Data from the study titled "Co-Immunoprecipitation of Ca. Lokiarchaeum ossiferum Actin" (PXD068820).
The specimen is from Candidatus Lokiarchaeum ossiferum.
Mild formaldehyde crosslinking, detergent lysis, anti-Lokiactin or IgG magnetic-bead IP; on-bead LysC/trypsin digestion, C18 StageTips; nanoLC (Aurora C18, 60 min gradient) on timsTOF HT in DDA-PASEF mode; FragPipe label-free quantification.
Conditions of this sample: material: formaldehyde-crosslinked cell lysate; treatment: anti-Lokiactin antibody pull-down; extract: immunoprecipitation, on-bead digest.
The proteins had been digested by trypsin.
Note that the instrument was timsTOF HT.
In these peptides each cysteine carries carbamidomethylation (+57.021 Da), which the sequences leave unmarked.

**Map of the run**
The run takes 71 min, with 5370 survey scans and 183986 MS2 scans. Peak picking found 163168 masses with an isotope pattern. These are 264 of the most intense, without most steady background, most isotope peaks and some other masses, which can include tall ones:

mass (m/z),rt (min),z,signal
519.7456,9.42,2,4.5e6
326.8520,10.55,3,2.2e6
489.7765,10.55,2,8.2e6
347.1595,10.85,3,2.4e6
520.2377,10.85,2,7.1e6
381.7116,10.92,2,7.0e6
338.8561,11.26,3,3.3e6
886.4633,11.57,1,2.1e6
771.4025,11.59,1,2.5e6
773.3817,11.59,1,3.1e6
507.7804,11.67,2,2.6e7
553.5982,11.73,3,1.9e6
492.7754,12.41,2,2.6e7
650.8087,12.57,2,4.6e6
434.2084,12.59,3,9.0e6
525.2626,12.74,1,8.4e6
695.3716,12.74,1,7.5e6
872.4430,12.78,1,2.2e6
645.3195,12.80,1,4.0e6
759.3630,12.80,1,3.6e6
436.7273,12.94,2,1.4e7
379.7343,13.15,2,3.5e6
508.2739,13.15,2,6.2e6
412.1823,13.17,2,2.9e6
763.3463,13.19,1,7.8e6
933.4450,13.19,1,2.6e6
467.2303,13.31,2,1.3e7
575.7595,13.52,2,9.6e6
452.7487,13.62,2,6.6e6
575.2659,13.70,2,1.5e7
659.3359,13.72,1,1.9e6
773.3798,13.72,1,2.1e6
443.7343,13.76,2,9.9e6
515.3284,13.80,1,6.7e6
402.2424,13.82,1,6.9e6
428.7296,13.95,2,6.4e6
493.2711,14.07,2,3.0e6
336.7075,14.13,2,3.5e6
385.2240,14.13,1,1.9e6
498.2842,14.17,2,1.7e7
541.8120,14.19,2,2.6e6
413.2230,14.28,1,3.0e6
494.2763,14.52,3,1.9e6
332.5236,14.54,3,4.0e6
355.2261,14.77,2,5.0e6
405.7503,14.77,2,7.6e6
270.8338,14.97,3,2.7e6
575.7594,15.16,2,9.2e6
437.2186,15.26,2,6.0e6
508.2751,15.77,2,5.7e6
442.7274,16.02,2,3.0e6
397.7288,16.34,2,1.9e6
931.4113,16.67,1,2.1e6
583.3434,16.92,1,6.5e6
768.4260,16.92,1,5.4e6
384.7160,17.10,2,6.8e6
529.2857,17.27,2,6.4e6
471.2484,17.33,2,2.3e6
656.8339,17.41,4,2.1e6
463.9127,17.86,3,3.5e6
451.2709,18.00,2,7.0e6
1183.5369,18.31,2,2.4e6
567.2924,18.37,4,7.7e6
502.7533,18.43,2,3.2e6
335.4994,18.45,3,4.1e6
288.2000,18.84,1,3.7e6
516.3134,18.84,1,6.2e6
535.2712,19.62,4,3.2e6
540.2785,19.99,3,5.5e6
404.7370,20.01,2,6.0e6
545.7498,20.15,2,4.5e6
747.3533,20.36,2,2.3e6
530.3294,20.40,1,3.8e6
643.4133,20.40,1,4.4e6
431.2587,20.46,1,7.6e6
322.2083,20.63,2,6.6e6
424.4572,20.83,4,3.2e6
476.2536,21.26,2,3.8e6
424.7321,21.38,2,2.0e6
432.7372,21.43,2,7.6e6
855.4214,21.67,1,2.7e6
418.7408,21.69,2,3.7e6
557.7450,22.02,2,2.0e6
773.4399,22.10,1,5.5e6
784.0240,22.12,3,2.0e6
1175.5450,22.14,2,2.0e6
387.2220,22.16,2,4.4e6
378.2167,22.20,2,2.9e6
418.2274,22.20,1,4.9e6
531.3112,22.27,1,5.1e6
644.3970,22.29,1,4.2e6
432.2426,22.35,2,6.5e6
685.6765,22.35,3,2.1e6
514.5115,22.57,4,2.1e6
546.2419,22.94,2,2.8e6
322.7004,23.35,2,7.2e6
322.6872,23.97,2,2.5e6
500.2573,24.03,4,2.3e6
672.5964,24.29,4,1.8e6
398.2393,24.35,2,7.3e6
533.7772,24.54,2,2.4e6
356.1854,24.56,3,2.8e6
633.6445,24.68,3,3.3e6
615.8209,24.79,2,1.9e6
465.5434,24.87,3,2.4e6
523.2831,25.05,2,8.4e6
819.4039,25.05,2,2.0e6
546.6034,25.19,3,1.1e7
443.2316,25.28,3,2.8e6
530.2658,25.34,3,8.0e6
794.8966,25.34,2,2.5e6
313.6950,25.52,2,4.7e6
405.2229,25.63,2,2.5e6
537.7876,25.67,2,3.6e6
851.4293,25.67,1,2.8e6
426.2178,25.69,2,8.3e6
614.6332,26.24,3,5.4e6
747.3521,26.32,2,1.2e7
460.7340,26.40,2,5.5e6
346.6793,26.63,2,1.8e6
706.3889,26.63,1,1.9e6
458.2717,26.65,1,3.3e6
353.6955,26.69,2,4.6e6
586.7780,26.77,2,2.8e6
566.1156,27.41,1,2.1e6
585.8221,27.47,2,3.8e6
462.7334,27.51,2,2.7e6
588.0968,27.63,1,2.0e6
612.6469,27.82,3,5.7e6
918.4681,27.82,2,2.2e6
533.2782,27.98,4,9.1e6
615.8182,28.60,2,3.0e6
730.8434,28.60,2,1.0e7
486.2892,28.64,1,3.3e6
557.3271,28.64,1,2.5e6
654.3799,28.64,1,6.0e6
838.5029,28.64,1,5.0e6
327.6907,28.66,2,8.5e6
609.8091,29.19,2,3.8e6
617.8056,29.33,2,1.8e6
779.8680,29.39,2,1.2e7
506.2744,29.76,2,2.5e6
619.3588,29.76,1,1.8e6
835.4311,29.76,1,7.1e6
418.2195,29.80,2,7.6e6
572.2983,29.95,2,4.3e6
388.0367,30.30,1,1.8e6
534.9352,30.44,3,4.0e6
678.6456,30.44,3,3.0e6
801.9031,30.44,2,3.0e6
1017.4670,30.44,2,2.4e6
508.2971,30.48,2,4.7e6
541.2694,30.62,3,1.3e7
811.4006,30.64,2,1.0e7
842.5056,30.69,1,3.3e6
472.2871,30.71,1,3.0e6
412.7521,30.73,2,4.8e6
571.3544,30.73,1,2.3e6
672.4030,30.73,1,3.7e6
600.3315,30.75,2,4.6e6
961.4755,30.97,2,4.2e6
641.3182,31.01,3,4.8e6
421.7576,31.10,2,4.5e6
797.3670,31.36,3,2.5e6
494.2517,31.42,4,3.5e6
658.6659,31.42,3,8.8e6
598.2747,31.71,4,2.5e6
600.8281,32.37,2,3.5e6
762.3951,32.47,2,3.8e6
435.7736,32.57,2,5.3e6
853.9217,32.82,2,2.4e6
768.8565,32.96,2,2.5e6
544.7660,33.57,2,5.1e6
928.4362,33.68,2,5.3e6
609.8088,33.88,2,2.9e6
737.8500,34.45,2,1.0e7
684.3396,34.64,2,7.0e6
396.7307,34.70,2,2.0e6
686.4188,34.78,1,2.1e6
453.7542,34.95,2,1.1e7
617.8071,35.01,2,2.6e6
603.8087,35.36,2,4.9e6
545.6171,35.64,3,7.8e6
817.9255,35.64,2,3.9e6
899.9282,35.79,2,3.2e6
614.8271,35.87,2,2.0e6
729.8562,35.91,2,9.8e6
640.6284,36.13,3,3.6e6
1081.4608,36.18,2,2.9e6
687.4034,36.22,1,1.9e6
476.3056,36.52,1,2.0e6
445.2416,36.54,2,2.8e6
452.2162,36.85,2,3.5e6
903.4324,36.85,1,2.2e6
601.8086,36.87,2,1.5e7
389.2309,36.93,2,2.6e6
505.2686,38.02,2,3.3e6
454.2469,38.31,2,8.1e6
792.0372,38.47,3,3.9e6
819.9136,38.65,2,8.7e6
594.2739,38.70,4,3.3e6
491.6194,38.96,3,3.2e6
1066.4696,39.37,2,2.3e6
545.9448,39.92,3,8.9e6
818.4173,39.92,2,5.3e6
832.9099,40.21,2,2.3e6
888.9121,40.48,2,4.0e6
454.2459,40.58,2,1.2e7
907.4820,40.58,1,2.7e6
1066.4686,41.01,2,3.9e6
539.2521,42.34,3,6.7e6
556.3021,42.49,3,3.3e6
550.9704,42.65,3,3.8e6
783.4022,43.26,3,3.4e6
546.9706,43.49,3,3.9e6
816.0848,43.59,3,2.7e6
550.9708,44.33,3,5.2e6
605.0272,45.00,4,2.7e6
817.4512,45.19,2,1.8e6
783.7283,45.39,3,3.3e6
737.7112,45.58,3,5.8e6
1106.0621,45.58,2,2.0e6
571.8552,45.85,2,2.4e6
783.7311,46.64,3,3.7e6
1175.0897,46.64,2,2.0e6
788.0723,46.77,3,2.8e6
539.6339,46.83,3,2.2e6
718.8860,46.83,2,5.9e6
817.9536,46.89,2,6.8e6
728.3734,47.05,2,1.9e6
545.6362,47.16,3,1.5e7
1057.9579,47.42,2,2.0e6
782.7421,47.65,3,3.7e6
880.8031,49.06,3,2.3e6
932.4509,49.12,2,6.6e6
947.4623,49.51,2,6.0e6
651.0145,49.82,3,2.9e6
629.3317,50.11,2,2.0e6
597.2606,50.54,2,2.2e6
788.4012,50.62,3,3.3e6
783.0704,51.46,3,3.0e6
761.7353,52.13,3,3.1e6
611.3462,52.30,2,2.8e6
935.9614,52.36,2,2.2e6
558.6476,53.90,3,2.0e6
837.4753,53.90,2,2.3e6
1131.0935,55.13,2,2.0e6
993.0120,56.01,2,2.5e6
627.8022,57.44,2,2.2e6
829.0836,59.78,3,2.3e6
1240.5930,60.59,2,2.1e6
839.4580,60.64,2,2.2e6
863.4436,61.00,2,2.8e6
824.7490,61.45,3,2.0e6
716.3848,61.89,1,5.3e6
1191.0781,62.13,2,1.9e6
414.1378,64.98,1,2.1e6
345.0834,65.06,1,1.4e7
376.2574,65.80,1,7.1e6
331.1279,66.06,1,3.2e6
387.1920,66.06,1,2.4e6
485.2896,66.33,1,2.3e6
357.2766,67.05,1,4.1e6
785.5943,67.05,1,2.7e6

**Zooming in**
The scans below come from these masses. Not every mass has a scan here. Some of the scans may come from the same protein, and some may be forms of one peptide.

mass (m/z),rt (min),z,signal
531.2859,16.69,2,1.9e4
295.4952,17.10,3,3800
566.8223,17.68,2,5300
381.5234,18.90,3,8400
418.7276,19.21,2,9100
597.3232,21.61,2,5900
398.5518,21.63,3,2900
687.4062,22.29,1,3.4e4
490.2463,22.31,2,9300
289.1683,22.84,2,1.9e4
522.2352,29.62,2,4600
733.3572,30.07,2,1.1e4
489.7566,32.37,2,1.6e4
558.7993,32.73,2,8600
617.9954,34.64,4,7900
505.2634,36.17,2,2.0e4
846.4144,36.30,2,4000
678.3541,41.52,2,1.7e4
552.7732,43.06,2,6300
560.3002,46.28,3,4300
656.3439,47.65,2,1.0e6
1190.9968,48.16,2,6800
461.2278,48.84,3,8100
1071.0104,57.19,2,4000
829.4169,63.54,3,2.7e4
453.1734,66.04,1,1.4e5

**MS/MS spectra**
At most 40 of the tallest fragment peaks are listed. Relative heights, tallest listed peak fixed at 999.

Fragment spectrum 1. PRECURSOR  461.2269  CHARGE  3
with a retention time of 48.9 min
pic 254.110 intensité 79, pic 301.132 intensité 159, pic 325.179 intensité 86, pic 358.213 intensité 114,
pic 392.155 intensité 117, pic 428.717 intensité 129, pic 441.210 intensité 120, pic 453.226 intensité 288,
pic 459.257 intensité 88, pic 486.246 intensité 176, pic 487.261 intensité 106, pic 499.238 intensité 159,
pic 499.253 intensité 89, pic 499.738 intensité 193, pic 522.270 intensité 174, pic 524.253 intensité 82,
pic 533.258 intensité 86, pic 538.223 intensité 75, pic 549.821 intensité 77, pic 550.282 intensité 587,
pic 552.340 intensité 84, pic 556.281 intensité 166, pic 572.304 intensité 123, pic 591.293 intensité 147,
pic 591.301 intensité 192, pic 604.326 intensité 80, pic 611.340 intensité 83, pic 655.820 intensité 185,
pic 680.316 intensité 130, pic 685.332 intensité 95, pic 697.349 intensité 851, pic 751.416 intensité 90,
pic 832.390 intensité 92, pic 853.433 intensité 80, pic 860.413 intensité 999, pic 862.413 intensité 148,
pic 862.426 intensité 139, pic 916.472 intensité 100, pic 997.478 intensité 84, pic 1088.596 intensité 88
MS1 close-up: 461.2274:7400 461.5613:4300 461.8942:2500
Proposed peptide: AEALHYFPMFR, 99%
Ion assignments: 860.413 is y6+; 697.349 is y5+; 550.282 is y4+; 453.226 is y3+; 499.738 is y7++ isotope; 591.301 is y9++; 655.820 is y10++; 522.270 is b5+; 499.238 is y7++; 301.132 is int(HY); 680.316 is y5-NH3+; 685.332 is b6+; 832.390 is b7+; 533.258 is y4-NH3+; 997.478 is y7+; 254.110 is b3-H2O+

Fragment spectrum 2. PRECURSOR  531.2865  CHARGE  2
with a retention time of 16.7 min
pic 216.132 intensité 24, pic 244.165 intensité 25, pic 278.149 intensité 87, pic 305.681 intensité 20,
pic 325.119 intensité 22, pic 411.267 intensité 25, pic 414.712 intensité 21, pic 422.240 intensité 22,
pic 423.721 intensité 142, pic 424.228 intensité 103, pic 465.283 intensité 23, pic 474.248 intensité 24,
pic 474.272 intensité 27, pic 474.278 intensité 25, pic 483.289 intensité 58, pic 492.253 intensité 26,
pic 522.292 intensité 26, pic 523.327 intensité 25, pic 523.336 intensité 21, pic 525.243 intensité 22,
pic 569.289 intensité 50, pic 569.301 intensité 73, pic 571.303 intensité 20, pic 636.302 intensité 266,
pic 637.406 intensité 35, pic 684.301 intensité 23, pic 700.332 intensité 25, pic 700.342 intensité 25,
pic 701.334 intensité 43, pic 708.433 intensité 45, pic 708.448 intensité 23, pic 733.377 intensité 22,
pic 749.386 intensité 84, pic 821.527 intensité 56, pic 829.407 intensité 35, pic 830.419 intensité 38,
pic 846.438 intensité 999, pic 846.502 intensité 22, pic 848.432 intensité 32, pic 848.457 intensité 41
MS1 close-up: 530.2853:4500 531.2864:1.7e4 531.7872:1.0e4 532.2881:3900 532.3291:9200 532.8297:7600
Proposed peptide: SKPITQEMK, 99%
Ion assignments: 846.438 is y7+; 636.302 is y5+; 423.721 is y7++; 278.149 is y2+; 749.386 is y6+; 569.289 is int(PITQE); 829.407 is y7-NH3+; 700.332 is int(PITQEM); 216.132 is b2+; 414.712 is y7-H2O++

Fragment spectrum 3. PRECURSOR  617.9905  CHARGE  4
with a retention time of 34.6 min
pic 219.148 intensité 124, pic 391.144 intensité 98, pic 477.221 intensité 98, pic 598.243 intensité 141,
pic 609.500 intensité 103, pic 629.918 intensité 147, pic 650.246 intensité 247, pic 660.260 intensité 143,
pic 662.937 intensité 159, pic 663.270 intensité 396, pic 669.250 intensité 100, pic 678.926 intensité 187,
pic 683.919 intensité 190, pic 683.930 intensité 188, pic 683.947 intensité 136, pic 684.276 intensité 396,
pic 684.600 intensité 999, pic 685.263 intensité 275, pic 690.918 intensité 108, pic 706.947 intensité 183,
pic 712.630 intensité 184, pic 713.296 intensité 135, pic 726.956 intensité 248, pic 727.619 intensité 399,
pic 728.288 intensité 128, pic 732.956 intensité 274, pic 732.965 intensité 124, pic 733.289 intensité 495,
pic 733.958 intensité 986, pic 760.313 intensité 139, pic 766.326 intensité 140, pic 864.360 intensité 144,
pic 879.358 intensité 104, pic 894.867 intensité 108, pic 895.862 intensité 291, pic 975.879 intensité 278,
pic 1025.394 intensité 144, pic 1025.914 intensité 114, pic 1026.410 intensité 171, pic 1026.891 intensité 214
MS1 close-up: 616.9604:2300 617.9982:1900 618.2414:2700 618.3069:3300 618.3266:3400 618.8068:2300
Proposed peptide: unidentified

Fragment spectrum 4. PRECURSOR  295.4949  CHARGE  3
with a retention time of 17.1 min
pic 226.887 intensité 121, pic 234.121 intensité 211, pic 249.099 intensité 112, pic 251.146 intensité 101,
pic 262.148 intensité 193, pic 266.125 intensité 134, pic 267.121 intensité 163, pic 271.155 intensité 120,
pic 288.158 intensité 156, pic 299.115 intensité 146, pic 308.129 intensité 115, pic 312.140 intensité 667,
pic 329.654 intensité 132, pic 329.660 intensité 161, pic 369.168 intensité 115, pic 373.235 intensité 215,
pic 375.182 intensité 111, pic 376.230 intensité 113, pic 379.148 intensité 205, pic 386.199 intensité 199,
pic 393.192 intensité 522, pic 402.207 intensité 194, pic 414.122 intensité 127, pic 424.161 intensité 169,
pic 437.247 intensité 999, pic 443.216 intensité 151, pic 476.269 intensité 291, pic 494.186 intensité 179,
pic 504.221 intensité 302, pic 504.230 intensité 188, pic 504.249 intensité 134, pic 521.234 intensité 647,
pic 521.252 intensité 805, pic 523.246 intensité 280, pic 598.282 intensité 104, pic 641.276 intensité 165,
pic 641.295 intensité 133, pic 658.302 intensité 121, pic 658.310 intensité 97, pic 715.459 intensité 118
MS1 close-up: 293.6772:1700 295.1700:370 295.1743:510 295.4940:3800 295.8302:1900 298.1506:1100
Proposed peptide: LLHQMSR, 99%
Ion assignments: 521.252 is y4+; 393.192 is y3+; 504.221 is y4-NH3+; 386.199 is y6++; 262.148 is y2+; 641.276 is y5-NH3+; 329.660 is y5++; 375.182 is y3-H2O+; 658.310 is y5+

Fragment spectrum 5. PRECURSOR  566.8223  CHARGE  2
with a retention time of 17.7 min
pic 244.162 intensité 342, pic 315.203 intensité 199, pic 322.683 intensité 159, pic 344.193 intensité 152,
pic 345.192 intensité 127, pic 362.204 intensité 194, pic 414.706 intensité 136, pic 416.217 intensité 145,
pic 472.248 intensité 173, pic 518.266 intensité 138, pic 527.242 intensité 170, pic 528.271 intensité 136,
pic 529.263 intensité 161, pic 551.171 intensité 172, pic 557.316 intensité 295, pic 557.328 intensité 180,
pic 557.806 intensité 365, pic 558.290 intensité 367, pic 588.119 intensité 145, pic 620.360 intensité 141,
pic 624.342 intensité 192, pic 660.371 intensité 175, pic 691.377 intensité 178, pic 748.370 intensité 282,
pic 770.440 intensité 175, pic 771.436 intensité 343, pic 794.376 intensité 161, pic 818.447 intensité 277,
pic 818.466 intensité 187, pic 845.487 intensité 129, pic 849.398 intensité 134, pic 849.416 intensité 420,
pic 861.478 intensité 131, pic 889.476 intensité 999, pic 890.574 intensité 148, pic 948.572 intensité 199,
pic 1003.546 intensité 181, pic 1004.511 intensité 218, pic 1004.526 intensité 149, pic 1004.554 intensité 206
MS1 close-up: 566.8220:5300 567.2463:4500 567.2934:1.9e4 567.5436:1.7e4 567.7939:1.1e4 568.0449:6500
Proposed peptide: KGETQIIQSK picked at isotope +1, 35%; none of these, 65%
Ion assignments: 557.806 is precursor-NH3++; 771.436 is b7+ isotope; 557.316 is precursor-H2O++; 1004.554 is y9+ isotope; 362.204 is y3+; 1003.546 is y9+; 770.440 is b7+; 527.242 is b5-NH3+; 344.193 is y3-H2O+; 416.217 is b4+

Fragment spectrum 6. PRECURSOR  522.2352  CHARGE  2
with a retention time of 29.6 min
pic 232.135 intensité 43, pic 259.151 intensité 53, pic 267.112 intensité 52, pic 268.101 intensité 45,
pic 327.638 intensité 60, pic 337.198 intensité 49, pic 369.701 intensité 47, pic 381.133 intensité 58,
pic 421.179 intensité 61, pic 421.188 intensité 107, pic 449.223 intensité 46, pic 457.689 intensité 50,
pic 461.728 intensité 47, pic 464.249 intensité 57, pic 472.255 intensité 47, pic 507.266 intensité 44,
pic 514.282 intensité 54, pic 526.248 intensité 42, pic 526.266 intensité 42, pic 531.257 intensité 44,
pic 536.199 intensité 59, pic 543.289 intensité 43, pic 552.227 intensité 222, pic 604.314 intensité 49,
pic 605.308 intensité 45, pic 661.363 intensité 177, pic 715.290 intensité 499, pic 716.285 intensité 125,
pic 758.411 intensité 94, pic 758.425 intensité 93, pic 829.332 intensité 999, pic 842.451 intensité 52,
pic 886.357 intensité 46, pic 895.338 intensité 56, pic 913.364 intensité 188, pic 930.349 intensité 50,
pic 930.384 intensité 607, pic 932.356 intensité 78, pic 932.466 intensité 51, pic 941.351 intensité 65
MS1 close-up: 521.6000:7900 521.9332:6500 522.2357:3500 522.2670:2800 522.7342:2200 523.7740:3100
Proposed peptide: ITNYMMDR, 99%
Ion assignments: 829.332 is y6+; 930.384 is y7+; 715.290 is y5+; 552.227 is y4+; 913.364 is y7-NH3+; 421.188 is y3+; 268.101 is y4-NH3++

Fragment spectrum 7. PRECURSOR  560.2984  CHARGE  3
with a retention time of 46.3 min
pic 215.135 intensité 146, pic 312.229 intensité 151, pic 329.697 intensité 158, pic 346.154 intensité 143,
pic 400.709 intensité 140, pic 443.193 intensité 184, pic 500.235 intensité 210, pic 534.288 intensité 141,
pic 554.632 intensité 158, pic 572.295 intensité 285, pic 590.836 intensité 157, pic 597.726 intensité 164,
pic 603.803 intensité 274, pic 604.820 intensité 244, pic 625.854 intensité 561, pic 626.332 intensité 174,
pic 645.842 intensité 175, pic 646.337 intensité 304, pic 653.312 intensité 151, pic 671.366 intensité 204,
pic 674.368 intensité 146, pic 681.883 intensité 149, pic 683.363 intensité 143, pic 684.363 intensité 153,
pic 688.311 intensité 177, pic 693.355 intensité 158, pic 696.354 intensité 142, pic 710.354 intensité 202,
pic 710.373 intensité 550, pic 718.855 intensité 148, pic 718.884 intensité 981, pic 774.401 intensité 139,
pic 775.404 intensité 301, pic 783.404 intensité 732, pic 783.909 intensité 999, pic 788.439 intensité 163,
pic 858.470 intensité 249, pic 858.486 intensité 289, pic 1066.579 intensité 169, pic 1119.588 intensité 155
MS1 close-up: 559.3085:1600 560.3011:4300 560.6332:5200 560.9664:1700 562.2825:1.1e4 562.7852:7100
Proposed peptide: IEADALAHAIINHYK, 99%
Ion assignments: 783.909 is y14++ isotope; 718.884 is y13++; 783.404 is y14++; 625.854 is y11++; 710.373 is y13-NH3++; 858.486 is y7+; 500.235 is b5+; 1066.579 is y9+; 554.632 is precursor-NH3+++; 684.363 is b7+; 215.135 is a2+; 674.368 is y5+; 683.363 is y12++; 774.401 is y14-H2O++

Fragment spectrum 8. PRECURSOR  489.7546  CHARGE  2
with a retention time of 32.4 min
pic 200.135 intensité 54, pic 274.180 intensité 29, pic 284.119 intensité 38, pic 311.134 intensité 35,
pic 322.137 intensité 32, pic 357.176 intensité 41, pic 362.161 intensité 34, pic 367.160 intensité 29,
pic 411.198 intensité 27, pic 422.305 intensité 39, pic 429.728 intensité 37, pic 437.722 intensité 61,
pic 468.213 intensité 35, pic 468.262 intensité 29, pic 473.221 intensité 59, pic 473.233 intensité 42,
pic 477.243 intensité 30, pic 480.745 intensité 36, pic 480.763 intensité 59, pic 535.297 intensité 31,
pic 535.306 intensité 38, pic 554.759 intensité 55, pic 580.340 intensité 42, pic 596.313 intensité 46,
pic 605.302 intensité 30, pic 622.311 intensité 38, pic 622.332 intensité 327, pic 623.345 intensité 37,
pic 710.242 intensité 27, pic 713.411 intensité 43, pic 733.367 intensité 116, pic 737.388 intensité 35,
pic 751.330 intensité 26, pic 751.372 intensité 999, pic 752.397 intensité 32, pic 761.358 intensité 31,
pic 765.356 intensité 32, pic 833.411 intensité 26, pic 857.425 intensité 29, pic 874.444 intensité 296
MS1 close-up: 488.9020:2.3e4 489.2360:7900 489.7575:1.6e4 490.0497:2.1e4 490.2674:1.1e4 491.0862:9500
Proposed peptide: NIESNVFR, 90%
Ion assignments: 751.372 is y6+; 622.332 is y5+; 733.367 is y6-H2O+; 357.176 is b3+; 480.745 is precursor-H2O++; 535.297 is y4+; 605.302 is y5-NH3+

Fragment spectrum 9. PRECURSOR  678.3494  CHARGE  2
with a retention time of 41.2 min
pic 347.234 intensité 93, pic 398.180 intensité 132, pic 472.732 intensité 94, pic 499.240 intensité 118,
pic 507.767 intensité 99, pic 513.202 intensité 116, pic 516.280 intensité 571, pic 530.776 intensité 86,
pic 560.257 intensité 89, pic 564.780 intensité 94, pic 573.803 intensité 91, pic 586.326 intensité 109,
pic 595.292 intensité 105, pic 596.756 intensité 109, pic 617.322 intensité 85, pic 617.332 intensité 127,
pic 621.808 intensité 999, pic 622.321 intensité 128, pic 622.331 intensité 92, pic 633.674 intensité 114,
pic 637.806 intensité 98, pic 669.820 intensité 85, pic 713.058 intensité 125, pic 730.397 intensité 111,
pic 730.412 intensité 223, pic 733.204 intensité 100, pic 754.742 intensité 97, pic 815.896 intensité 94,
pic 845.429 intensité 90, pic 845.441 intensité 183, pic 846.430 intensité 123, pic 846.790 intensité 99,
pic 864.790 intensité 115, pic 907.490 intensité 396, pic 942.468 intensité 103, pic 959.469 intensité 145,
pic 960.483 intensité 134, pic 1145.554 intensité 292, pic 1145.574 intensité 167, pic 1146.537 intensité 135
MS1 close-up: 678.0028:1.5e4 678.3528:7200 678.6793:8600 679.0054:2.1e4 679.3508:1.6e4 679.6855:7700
Proposed peptide: LPWNDITPASNK, 99%
Ion assignments: 621.808 is y11++; 516.280 is y5+; 1145.554 is y10+; 730.412 is y7+; 845.441 is y8+; 959.469 is y9+; 398.180 is int(PWN); 942.468 is y9-NH3+; 564.780 is y10-NH3++; 617.322 is y6+

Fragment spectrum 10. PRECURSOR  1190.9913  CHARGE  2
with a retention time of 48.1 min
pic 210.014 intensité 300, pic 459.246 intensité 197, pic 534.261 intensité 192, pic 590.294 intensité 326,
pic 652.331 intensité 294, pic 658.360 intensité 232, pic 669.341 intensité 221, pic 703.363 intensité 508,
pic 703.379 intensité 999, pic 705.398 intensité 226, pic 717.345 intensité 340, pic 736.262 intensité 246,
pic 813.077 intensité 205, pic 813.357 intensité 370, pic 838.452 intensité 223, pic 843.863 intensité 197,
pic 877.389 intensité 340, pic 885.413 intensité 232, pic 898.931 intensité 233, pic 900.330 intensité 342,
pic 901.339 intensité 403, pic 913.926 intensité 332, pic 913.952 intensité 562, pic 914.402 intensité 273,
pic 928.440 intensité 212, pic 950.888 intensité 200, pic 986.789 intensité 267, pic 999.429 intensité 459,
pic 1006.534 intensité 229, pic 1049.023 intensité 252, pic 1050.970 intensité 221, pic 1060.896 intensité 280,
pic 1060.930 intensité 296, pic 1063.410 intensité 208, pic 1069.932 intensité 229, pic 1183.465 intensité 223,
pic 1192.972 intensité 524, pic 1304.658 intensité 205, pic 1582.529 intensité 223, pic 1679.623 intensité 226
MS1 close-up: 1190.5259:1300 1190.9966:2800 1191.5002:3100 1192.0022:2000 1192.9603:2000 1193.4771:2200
Proposed peptide: FLSQNLPDGCWYGCSMSCAK, 90%
Ion assignments: 703.379 is b6+; 900.330 is y8+; 590.294 is b5+; 1060.930 is y18++; 1063.410 is y9+

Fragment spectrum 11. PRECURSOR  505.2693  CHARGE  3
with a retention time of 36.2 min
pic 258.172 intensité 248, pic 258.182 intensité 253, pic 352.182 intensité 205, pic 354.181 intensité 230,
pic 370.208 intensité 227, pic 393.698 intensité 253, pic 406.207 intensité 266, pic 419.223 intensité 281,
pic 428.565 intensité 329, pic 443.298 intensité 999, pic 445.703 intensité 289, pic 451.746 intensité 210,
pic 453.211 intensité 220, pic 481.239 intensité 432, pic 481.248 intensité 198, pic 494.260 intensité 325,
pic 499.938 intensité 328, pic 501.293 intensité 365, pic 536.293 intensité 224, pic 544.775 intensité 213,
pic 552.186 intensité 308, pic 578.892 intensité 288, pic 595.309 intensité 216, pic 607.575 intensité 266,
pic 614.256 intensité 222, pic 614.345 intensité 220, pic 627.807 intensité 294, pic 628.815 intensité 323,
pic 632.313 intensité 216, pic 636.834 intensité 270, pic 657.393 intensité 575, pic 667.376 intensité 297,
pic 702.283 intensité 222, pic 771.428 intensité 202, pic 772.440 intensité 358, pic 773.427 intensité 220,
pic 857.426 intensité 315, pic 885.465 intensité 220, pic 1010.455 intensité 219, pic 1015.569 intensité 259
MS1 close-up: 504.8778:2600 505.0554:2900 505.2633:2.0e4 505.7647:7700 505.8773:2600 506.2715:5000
Proposed peptide: QLQELMNVDPAKK, 99%
Ion assignments: 443.298 is y4+; 657.393 is y6+; 481.239 is b4-H2O+; 857.426 is b7+; 636.834 is y11++; 1015.569 is y9+; 258.182 is y2-NH3+; 370.208 is b3+; 885.465 is y8-NH3+; 595.309 is b5-NH3+; 451.746 is y8++; 771.428 is y7+

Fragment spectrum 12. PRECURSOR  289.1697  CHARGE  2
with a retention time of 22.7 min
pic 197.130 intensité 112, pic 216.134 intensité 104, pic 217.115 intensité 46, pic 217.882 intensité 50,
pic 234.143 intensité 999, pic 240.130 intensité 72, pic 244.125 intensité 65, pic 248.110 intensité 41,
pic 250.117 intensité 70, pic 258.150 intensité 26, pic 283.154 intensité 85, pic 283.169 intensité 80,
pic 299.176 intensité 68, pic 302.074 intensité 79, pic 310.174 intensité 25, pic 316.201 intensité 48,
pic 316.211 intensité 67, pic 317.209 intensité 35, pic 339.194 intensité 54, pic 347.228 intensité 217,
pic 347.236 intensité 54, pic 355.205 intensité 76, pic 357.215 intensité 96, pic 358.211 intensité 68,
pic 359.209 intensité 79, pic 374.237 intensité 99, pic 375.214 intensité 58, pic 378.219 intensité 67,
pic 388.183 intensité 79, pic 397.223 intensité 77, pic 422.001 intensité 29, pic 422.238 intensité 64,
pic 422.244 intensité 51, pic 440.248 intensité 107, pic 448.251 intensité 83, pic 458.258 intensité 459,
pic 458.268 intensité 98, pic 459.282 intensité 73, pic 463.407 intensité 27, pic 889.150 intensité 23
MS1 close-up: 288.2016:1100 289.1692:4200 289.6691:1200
Proposed peptide: no peptide assigned

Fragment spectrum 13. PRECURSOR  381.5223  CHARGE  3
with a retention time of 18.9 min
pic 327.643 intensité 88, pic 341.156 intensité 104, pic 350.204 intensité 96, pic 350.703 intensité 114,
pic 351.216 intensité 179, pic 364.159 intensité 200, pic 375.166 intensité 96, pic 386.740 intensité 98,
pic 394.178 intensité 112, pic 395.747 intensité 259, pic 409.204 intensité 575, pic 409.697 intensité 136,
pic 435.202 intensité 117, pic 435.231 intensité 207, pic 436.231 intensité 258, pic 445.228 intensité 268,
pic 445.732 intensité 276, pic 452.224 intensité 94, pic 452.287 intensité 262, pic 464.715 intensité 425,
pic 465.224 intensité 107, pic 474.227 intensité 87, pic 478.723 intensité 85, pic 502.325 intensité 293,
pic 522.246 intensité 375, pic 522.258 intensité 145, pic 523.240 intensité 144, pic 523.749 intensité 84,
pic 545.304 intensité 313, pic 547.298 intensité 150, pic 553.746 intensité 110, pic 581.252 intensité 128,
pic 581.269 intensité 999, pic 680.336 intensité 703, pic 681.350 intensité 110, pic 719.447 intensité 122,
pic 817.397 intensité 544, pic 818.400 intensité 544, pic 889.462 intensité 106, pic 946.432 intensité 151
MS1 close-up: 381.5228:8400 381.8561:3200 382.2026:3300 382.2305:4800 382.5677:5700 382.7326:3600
Proposed peptide: VPEHVENYR, 99%
Ion assignments: 581.269 is y4+; 680.336 is y5+; 409.204 is y6++; 817.397 is y6+; 818.400 is y6+ isotope; 464.715 is y7-H2O++; 522.246 is y8++; 445.228 is b4-H2O+; 364.159 is int(PEH); 946.432 is y7+; 435.202 is y3-NH3+; 452.224 is y3+

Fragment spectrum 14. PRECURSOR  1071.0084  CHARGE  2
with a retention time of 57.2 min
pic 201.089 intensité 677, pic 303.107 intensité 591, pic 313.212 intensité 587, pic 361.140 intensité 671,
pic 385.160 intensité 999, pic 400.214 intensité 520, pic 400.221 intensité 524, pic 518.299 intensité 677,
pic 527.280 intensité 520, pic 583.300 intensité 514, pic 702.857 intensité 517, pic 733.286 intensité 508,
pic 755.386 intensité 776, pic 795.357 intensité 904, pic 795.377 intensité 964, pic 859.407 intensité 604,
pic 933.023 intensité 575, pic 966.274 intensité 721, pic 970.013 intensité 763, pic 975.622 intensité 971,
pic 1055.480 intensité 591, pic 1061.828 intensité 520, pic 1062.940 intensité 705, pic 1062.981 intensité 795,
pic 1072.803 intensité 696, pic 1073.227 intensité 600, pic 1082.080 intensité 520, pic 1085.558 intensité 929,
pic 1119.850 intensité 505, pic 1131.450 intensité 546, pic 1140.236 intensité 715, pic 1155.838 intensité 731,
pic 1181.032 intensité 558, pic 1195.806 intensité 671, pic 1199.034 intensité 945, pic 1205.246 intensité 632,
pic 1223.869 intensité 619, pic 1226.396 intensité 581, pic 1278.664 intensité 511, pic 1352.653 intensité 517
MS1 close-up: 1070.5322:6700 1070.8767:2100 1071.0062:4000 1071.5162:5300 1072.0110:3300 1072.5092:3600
Proposed peptide: AENLVDIEDAYIDGDIYGR, 60%; none of these, 40%
Ion assignments: 795.357 is y7+; 755.386 is b7+; 201.089 is b2+; 527.280 is b5+

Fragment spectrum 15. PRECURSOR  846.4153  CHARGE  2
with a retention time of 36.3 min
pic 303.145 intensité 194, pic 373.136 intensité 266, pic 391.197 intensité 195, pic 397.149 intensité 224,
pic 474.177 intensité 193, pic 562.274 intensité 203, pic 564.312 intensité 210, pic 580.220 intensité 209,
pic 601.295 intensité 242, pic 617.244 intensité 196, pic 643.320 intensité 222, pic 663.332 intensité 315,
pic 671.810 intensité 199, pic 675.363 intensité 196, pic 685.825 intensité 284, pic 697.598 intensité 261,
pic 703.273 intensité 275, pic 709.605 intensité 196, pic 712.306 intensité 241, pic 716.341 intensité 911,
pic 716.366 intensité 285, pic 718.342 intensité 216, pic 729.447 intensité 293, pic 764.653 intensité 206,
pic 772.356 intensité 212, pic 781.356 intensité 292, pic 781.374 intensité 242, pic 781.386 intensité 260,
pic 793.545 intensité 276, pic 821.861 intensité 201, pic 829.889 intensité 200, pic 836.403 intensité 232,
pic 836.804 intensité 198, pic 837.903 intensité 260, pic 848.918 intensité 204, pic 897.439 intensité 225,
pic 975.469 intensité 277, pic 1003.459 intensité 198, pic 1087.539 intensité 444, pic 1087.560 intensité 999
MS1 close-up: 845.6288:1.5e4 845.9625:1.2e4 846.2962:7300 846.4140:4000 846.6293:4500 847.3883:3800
Proposed peptide: KAEFAGNQQITNEEL, 60%; none of these, 40%
Ion assignments: 1087.560 is b10+; 716.341 is b13++; 373.136 is int(NEE); 837.903 is precursor-NH3++; 643.320 is b12-NH3++; 718.342 is b7+; 772.356 is b14-NH3++

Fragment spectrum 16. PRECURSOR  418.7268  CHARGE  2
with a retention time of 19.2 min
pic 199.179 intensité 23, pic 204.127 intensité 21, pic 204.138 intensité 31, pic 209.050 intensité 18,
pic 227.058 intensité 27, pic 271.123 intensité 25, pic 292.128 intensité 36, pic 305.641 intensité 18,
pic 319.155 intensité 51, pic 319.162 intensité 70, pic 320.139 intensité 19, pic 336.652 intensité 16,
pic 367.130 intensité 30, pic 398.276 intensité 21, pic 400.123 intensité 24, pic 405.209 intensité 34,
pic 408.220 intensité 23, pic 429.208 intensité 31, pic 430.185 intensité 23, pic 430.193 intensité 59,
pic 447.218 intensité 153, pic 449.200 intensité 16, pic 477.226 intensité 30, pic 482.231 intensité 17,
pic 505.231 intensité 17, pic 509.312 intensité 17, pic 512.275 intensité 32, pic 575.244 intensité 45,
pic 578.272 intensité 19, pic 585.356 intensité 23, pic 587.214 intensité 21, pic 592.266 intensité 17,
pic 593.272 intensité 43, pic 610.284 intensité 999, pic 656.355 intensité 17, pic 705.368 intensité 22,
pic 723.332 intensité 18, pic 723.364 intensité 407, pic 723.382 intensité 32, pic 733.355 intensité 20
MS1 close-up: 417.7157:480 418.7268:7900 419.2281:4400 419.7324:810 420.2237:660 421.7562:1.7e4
Proposed peptide: IIYQDGK, 95%
Ion assignments: 610.284 is y5+; 723.364 is y6+; 447.218 is y4+; 319.162 is y3+; 430.193 is y4-NH3+; 292.128 is int(YQ); 429.208 is y4-H2O+; 204.138 is y2+; 199.179 is a2+; 705.368 is y6-H2O+; 305.641 is y5++; 592.266 is y5-H2O+

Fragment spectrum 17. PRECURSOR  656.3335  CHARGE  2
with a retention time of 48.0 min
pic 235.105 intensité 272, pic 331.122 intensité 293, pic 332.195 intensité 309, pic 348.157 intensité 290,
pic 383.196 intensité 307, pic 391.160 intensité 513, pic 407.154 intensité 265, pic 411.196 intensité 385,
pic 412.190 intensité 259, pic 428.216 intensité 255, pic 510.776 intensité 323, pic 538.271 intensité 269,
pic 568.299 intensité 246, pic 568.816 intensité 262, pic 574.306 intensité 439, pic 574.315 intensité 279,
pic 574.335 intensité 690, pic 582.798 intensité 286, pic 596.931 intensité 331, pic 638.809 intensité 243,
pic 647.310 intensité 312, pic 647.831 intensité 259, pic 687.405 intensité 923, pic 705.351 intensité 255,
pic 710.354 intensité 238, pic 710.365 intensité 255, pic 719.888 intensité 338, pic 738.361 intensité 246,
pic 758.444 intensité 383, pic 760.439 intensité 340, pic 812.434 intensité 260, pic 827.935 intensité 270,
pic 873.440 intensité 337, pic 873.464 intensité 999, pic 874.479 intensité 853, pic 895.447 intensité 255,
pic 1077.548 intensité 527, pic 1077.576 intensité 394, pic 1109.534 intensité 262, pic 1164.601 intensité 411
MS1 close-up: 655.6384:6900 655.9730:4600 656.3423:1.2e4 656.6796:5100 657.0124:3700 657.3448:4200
Proposed peptide: FSGFDALELQGK, 99%
Ion assignments: 873.464 is y8+; 687.405 is y6+; 1077.548 is y10+; 391.160 is int(GFDA); 1164.601 is y11+; 758.444 is y7+; 510.776 is y9++; 332.195 is y3+; 582.798 is y11++; 574.315 is y5+; 235.105 is b2+; 407.154 is int(SGFD); 647.831 is precursor-NH3++; 428.216 is int(ELQG)

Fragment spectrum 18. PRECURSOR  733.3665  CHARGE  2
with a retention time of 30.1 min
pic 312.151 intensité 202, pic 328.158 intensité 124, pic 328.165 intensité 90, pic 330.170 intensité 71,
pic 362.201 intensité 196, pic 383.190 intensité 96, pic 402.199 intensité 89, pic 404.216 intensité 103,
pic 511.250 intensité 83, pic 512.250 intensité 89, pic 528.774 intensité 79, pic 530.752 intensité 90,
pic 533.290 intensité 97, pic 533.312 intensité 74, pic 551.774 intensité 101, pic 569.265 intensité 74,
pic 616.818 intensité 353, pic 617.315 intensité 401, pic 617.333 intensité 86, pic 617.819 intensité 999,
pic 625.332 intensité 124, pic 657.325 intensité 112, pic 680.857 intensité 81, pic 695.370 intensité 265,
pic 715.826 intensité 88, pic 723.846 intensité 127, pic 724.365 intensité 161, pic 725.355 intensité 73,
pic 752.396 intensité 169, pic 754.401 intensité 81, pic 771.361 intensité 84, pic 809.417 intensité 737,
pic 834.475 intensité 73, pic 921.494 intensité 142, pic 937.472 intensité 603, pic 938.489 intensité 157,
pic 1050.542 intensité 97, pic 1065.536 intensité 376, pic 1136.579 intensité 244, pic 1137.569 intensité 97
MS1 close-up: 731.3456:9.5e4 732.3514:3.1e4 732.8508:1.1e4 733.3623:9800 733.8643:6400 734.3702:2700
Proposed peptide: ESLAQQGGYGLTNK, 99%
Ion assignments: 809.417 is y8+; 937.472 is y9+; 617.315 is y12-NH3++ isotope; 1065.536 is y10+; 616.818 is y12-NH3++; 695.370 is y6+; 1136.579 is y11+; 312.151 is b3-H2O+; 362.201 is y3+; 752.396 is y7+; 724.365 is precursor-H2O++; 625.332 is y12++; 657.325 is b6+; 383.190 is b4-H2O+; 771.361 is b8+; 511.250 is b5-H2O+; 330.170 is b3+

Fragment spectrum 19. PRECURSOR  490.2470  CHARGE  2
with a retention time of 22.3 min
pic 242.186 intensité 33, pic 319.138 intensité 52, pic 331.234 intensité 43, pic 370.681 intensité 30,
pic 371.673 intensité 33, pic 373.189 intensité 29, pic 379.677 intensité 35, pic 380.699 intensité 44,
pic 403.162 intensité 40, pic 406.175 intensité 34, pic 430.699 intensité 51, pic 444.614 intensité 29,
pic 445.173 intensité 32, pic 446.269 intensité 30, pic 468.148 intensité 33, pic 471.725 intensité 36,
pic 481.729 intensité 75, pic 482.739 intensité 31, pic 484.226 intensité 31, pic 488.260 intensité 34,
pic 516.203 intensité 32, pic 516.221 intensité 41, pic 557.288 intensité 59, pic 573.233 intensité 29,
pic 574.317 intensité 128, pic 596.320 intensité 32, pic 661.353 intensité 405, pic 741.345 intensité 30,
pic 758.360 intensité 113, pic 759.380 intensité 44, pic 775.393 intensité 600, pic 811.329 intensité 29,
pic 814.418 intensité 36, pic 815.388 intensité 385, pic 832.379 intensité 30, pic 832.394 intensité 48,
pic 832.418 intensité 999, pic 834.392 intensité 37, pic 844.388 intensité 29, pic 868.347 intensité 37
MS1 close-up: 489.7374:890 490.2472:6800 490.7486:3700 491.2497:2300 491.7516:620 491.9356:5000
Proposed peptide: FGNSQDALK, 99%
Ion assignments: 832.418 is y8+; 775.393 is y7+; 661.353 is y6+; 815.388 is y8-NH3+; 574.317 is y5+; 758.360 is y7-NH3+; 481.729 is precursor-NH3++; 557.288 is y5-NH3+; 319.138 is b3+; 331.234 is y3+; 516.221 is b5-H2O+; 814.418 is y8-H2O+; 406.175 is b4+; 242.186 is y2-H2O+; 446.269 is y4+

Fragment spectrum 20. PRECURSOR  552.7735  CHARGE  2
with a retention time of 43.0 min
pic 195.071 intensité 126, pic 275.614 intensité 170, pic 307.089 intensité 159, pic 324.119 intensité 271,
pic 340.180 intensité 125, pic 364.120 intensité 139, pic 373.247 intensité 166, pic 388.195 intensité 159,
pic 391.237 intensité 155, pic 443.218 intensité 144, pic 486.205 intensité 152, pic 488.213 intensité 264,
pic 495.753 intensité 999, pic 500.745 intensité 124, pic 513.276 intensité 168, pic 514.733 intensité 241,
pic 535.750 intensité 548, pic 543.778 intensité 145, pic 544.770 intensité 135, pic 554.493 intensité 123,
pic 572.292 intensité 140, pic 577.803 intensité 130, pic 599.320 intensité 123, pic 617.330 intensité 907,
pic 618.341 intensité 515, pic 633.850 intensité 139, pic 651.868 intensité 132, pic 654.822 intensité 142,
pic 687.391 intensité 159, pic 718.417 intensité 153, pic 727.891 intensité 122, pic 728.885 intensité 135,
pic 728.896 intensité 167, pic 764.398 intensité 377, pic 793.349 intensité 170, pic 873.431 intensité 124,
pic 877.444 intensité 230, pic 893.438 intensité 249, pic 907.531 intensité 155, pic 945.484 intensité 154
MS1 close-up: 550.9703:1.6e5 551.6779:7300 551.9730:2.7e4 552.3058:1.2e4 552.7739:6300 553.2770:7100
Proposed peptide: NPEFPELMK, 99%
Ion assignments: 495.753 is y8++; 617.330 is y5+; 764.398 is y6+; 324.119 is b3-NH3+; 488.213 is b4+; 893.438 is y7+; 391.237 is y3+; 599.320 is y5-H2O+

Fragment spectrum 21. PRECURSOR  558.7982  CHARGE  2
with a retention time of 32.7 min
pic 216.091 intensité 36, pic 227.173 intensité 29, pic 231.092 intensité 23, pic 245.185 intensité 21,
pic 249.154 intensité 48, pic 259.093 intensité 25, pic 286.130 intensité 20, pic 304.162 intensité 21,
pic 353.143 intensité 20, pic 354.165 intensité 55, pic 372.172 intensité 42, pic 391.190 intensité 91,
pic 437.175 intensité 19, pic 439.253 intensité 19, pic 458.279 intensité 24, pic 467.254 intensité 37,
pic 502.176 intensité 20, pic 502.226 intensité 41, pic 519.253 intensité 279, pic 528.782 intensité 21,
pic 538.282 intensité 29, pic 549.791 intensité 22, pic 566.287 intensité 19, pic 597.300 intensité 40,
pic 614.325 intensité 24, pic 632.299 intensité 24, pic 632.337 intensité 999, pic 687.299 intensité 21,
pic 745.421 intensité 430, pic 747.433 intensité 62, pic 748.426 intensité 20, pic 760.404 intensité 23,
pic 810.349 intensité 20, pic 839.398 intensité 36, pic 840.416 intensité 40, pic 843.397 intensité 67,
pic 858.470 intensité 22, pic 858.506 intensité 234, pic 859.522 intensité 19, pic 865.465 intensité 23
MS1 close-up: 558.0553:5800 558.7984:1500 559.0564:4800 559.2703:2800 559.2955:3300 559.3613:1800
Proposed peptide: EELILQSER, 99%
Ion assignments: 632.337 is y5+; 745.421 is y6+; 519.253 is y4+; 858.506 is y7+; 391.190 is y3+; 354.165 is b3-H2O+; 502.226 is y4-NH3+; 467.254 is b4-H2O+; 259.093 is b2+; 614.325 is y5-H2O+; 549.791 is precursor-H2O++; 304.162 is y2+

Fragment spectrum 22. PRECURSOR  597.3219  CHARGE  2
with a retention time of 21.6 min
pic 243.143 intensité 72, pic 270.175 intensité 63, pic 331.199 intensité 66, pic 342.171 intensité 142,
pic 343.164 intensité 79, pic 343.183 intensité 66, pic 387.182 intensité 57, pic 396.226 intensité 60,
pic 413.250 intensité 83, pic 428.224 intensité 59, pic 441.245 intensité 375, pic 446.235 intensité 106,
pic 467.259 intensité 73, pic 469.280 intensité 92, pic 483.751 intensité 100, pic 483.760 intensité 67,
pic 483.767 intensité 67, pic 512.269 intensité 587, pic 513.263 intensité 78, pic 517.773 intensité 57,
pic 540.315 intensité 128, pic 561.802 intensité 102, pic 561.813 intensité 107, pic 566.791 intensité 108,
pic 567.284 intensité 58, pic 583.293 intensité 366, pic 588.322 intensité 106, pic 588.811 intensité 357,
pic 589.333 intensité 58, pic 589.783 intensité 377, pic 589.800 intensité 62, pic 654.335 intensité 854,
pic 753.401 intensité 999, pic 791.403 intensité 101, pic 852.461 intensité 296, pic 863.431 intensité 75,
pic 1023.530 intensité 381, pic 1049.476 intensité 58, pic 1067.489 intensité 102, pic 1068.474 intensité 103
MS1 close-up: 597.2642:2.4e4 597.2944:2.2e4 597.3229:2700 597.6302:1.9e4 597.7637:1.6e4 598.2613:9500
Proposed peptide: AVGNVVAHDGVR, 99%
Ion assignments: 753.401 is y7+; 654.335 is y6+; 512.269 is y10++; 1023.530 is y10+; 441.245 is b5+; 583.293 is y5+; 588.811 is precursor-NH3++; 852.461 is y8+; 342.171 is b4+; 540.315 is b6+; 588.322 is precursor-H2O++; 446.235 is y4+; 561.802 is y11++; 413.250 is a5+; 863.431 is b9+; 483.760 is y9++; 428.224 is y4-H2O+

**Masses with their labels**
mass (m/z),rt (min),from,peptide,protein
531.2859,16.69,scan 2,SKPITQEMK,Tungsten-containing aldehyde ferredoxin oxidoreductase (A0ABY6HJT9)
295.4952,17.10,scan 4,LLHQMSR,Tungsten-containing aldehyde ferredoxin oxidoreductase (A0ABY6HJT9)
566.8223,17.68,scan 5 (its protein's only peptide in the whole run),KGETQIIQSK picked at isotope +1 (only a guess),"2-succinylbenzoate--CoA ligase (A0ABY6HXV0), if the peptide is right (rests on one peptide)"
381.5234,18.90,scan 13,VPEHVENYR,Tungsten-containing aldehyde ferredoxin oxidoreductase (A0ABY6HJT9)
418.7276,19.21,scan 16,IIYQDGK,Aminopeptidase (A0ABY6HM77)
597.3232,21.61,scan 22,AVGNVVAHDGVR,Polymer-forming cytoskeletal protein (A0ABY6HZB1)
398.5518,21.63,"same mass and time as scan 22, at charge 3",AVGNVVAHDGVR,Polymer-forming cytoskeletal protein (A0ABY6HZB1)
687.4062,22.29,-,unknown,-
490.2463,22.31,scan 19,FGNSQDALK,Tungsten-containing aldehyde ferredoxin oxidoreductase (A0ABY6HJT9)
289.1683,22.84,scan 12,unknown,-
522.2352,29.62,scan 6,ITNYMMDR,GTP-binding protein (A0ABY6I1S8)
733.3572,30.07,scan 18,ESLAQQGGYGLTNK,Tungsten-containing aldehyde ferredoxin oxidoreductase (A0ABY6HJT9)
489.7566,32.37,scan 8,NIESNVFR,Tungsten-containing aldehyde ferredoxin oxidoreductase (A0ABY6HJT9)
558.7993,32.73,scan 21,EELILQSER,Tungsten-containing aldehyde ferredoxin oxidoreductase (A0ABY6HJT9)
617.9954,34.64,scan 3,unknown,-
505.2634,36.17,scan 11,QLQELMNVDPAKK,Tungsten-containing aldehyde ferredoxin oxidoreductase (A0ABY6HJT9)
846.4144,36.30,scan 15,KAEFAGNQQITNEEL (uncertain),"Polymer-forming cytoskeletal protein (A0ABY6HZB1), if the peptide is right"
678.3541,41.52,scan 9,LPWNDITPASNK,Tungsten-containing aldehyde ferredoxin oxidoreductase (A0ABY6HJT9)
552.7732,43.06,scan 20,NPEFPELMK,Aminopeptidase (A0ABY6HM77)
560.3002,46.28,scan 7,IEADALAHAIINHYK,RAP domain-containing protein (A0ABY6HSZ1)
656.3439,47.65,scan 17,FSGFDALELQGK,Tungsten-containing aldehyde ferredoxin oxidoreductase (A0ABY6HJT9)
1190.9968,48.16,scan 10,FLSQNLPDGCWYGCSMSCAK,Tungsten-containing aldehyde ferredoxin oxidoreductase (A0ABY6HJT9)
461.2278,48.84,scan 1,AEALHYFPMFR,Tungsten-containing aldehyde ferredoxin oxidoreductase (A0ABY6HJT9)
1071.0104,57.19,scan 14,AENLVDIEDAYIDGDIYGR (uncertain),"Polymer-forming cytoskeletal protein (A0ABY6HZB1), if the peptide is right"
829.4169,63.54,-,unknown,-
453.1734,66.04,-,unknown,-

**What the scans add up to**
- Scans 1, 2, 4, 8, 9, 10, 11, 13, 17, 18, 19 and 21: 12 peptides of Tungsten-containing aldehyde ferredoxin oxidoreductase (NEF87_000081, A0ABY6HJT9). These scans cover residues 43-51, 128-139, 313-320, 323-342, 429-444, 493-506, 532-542, 553-564, 574-582, 596-604 and 649-661 of its 720 residues.
- Scans 16 and 20: 2 peptides of Aminopeptidase (NEF87_000897, A0ABY6HM77). These scans cover residues 116-124 and 360-366 of its 369 residues.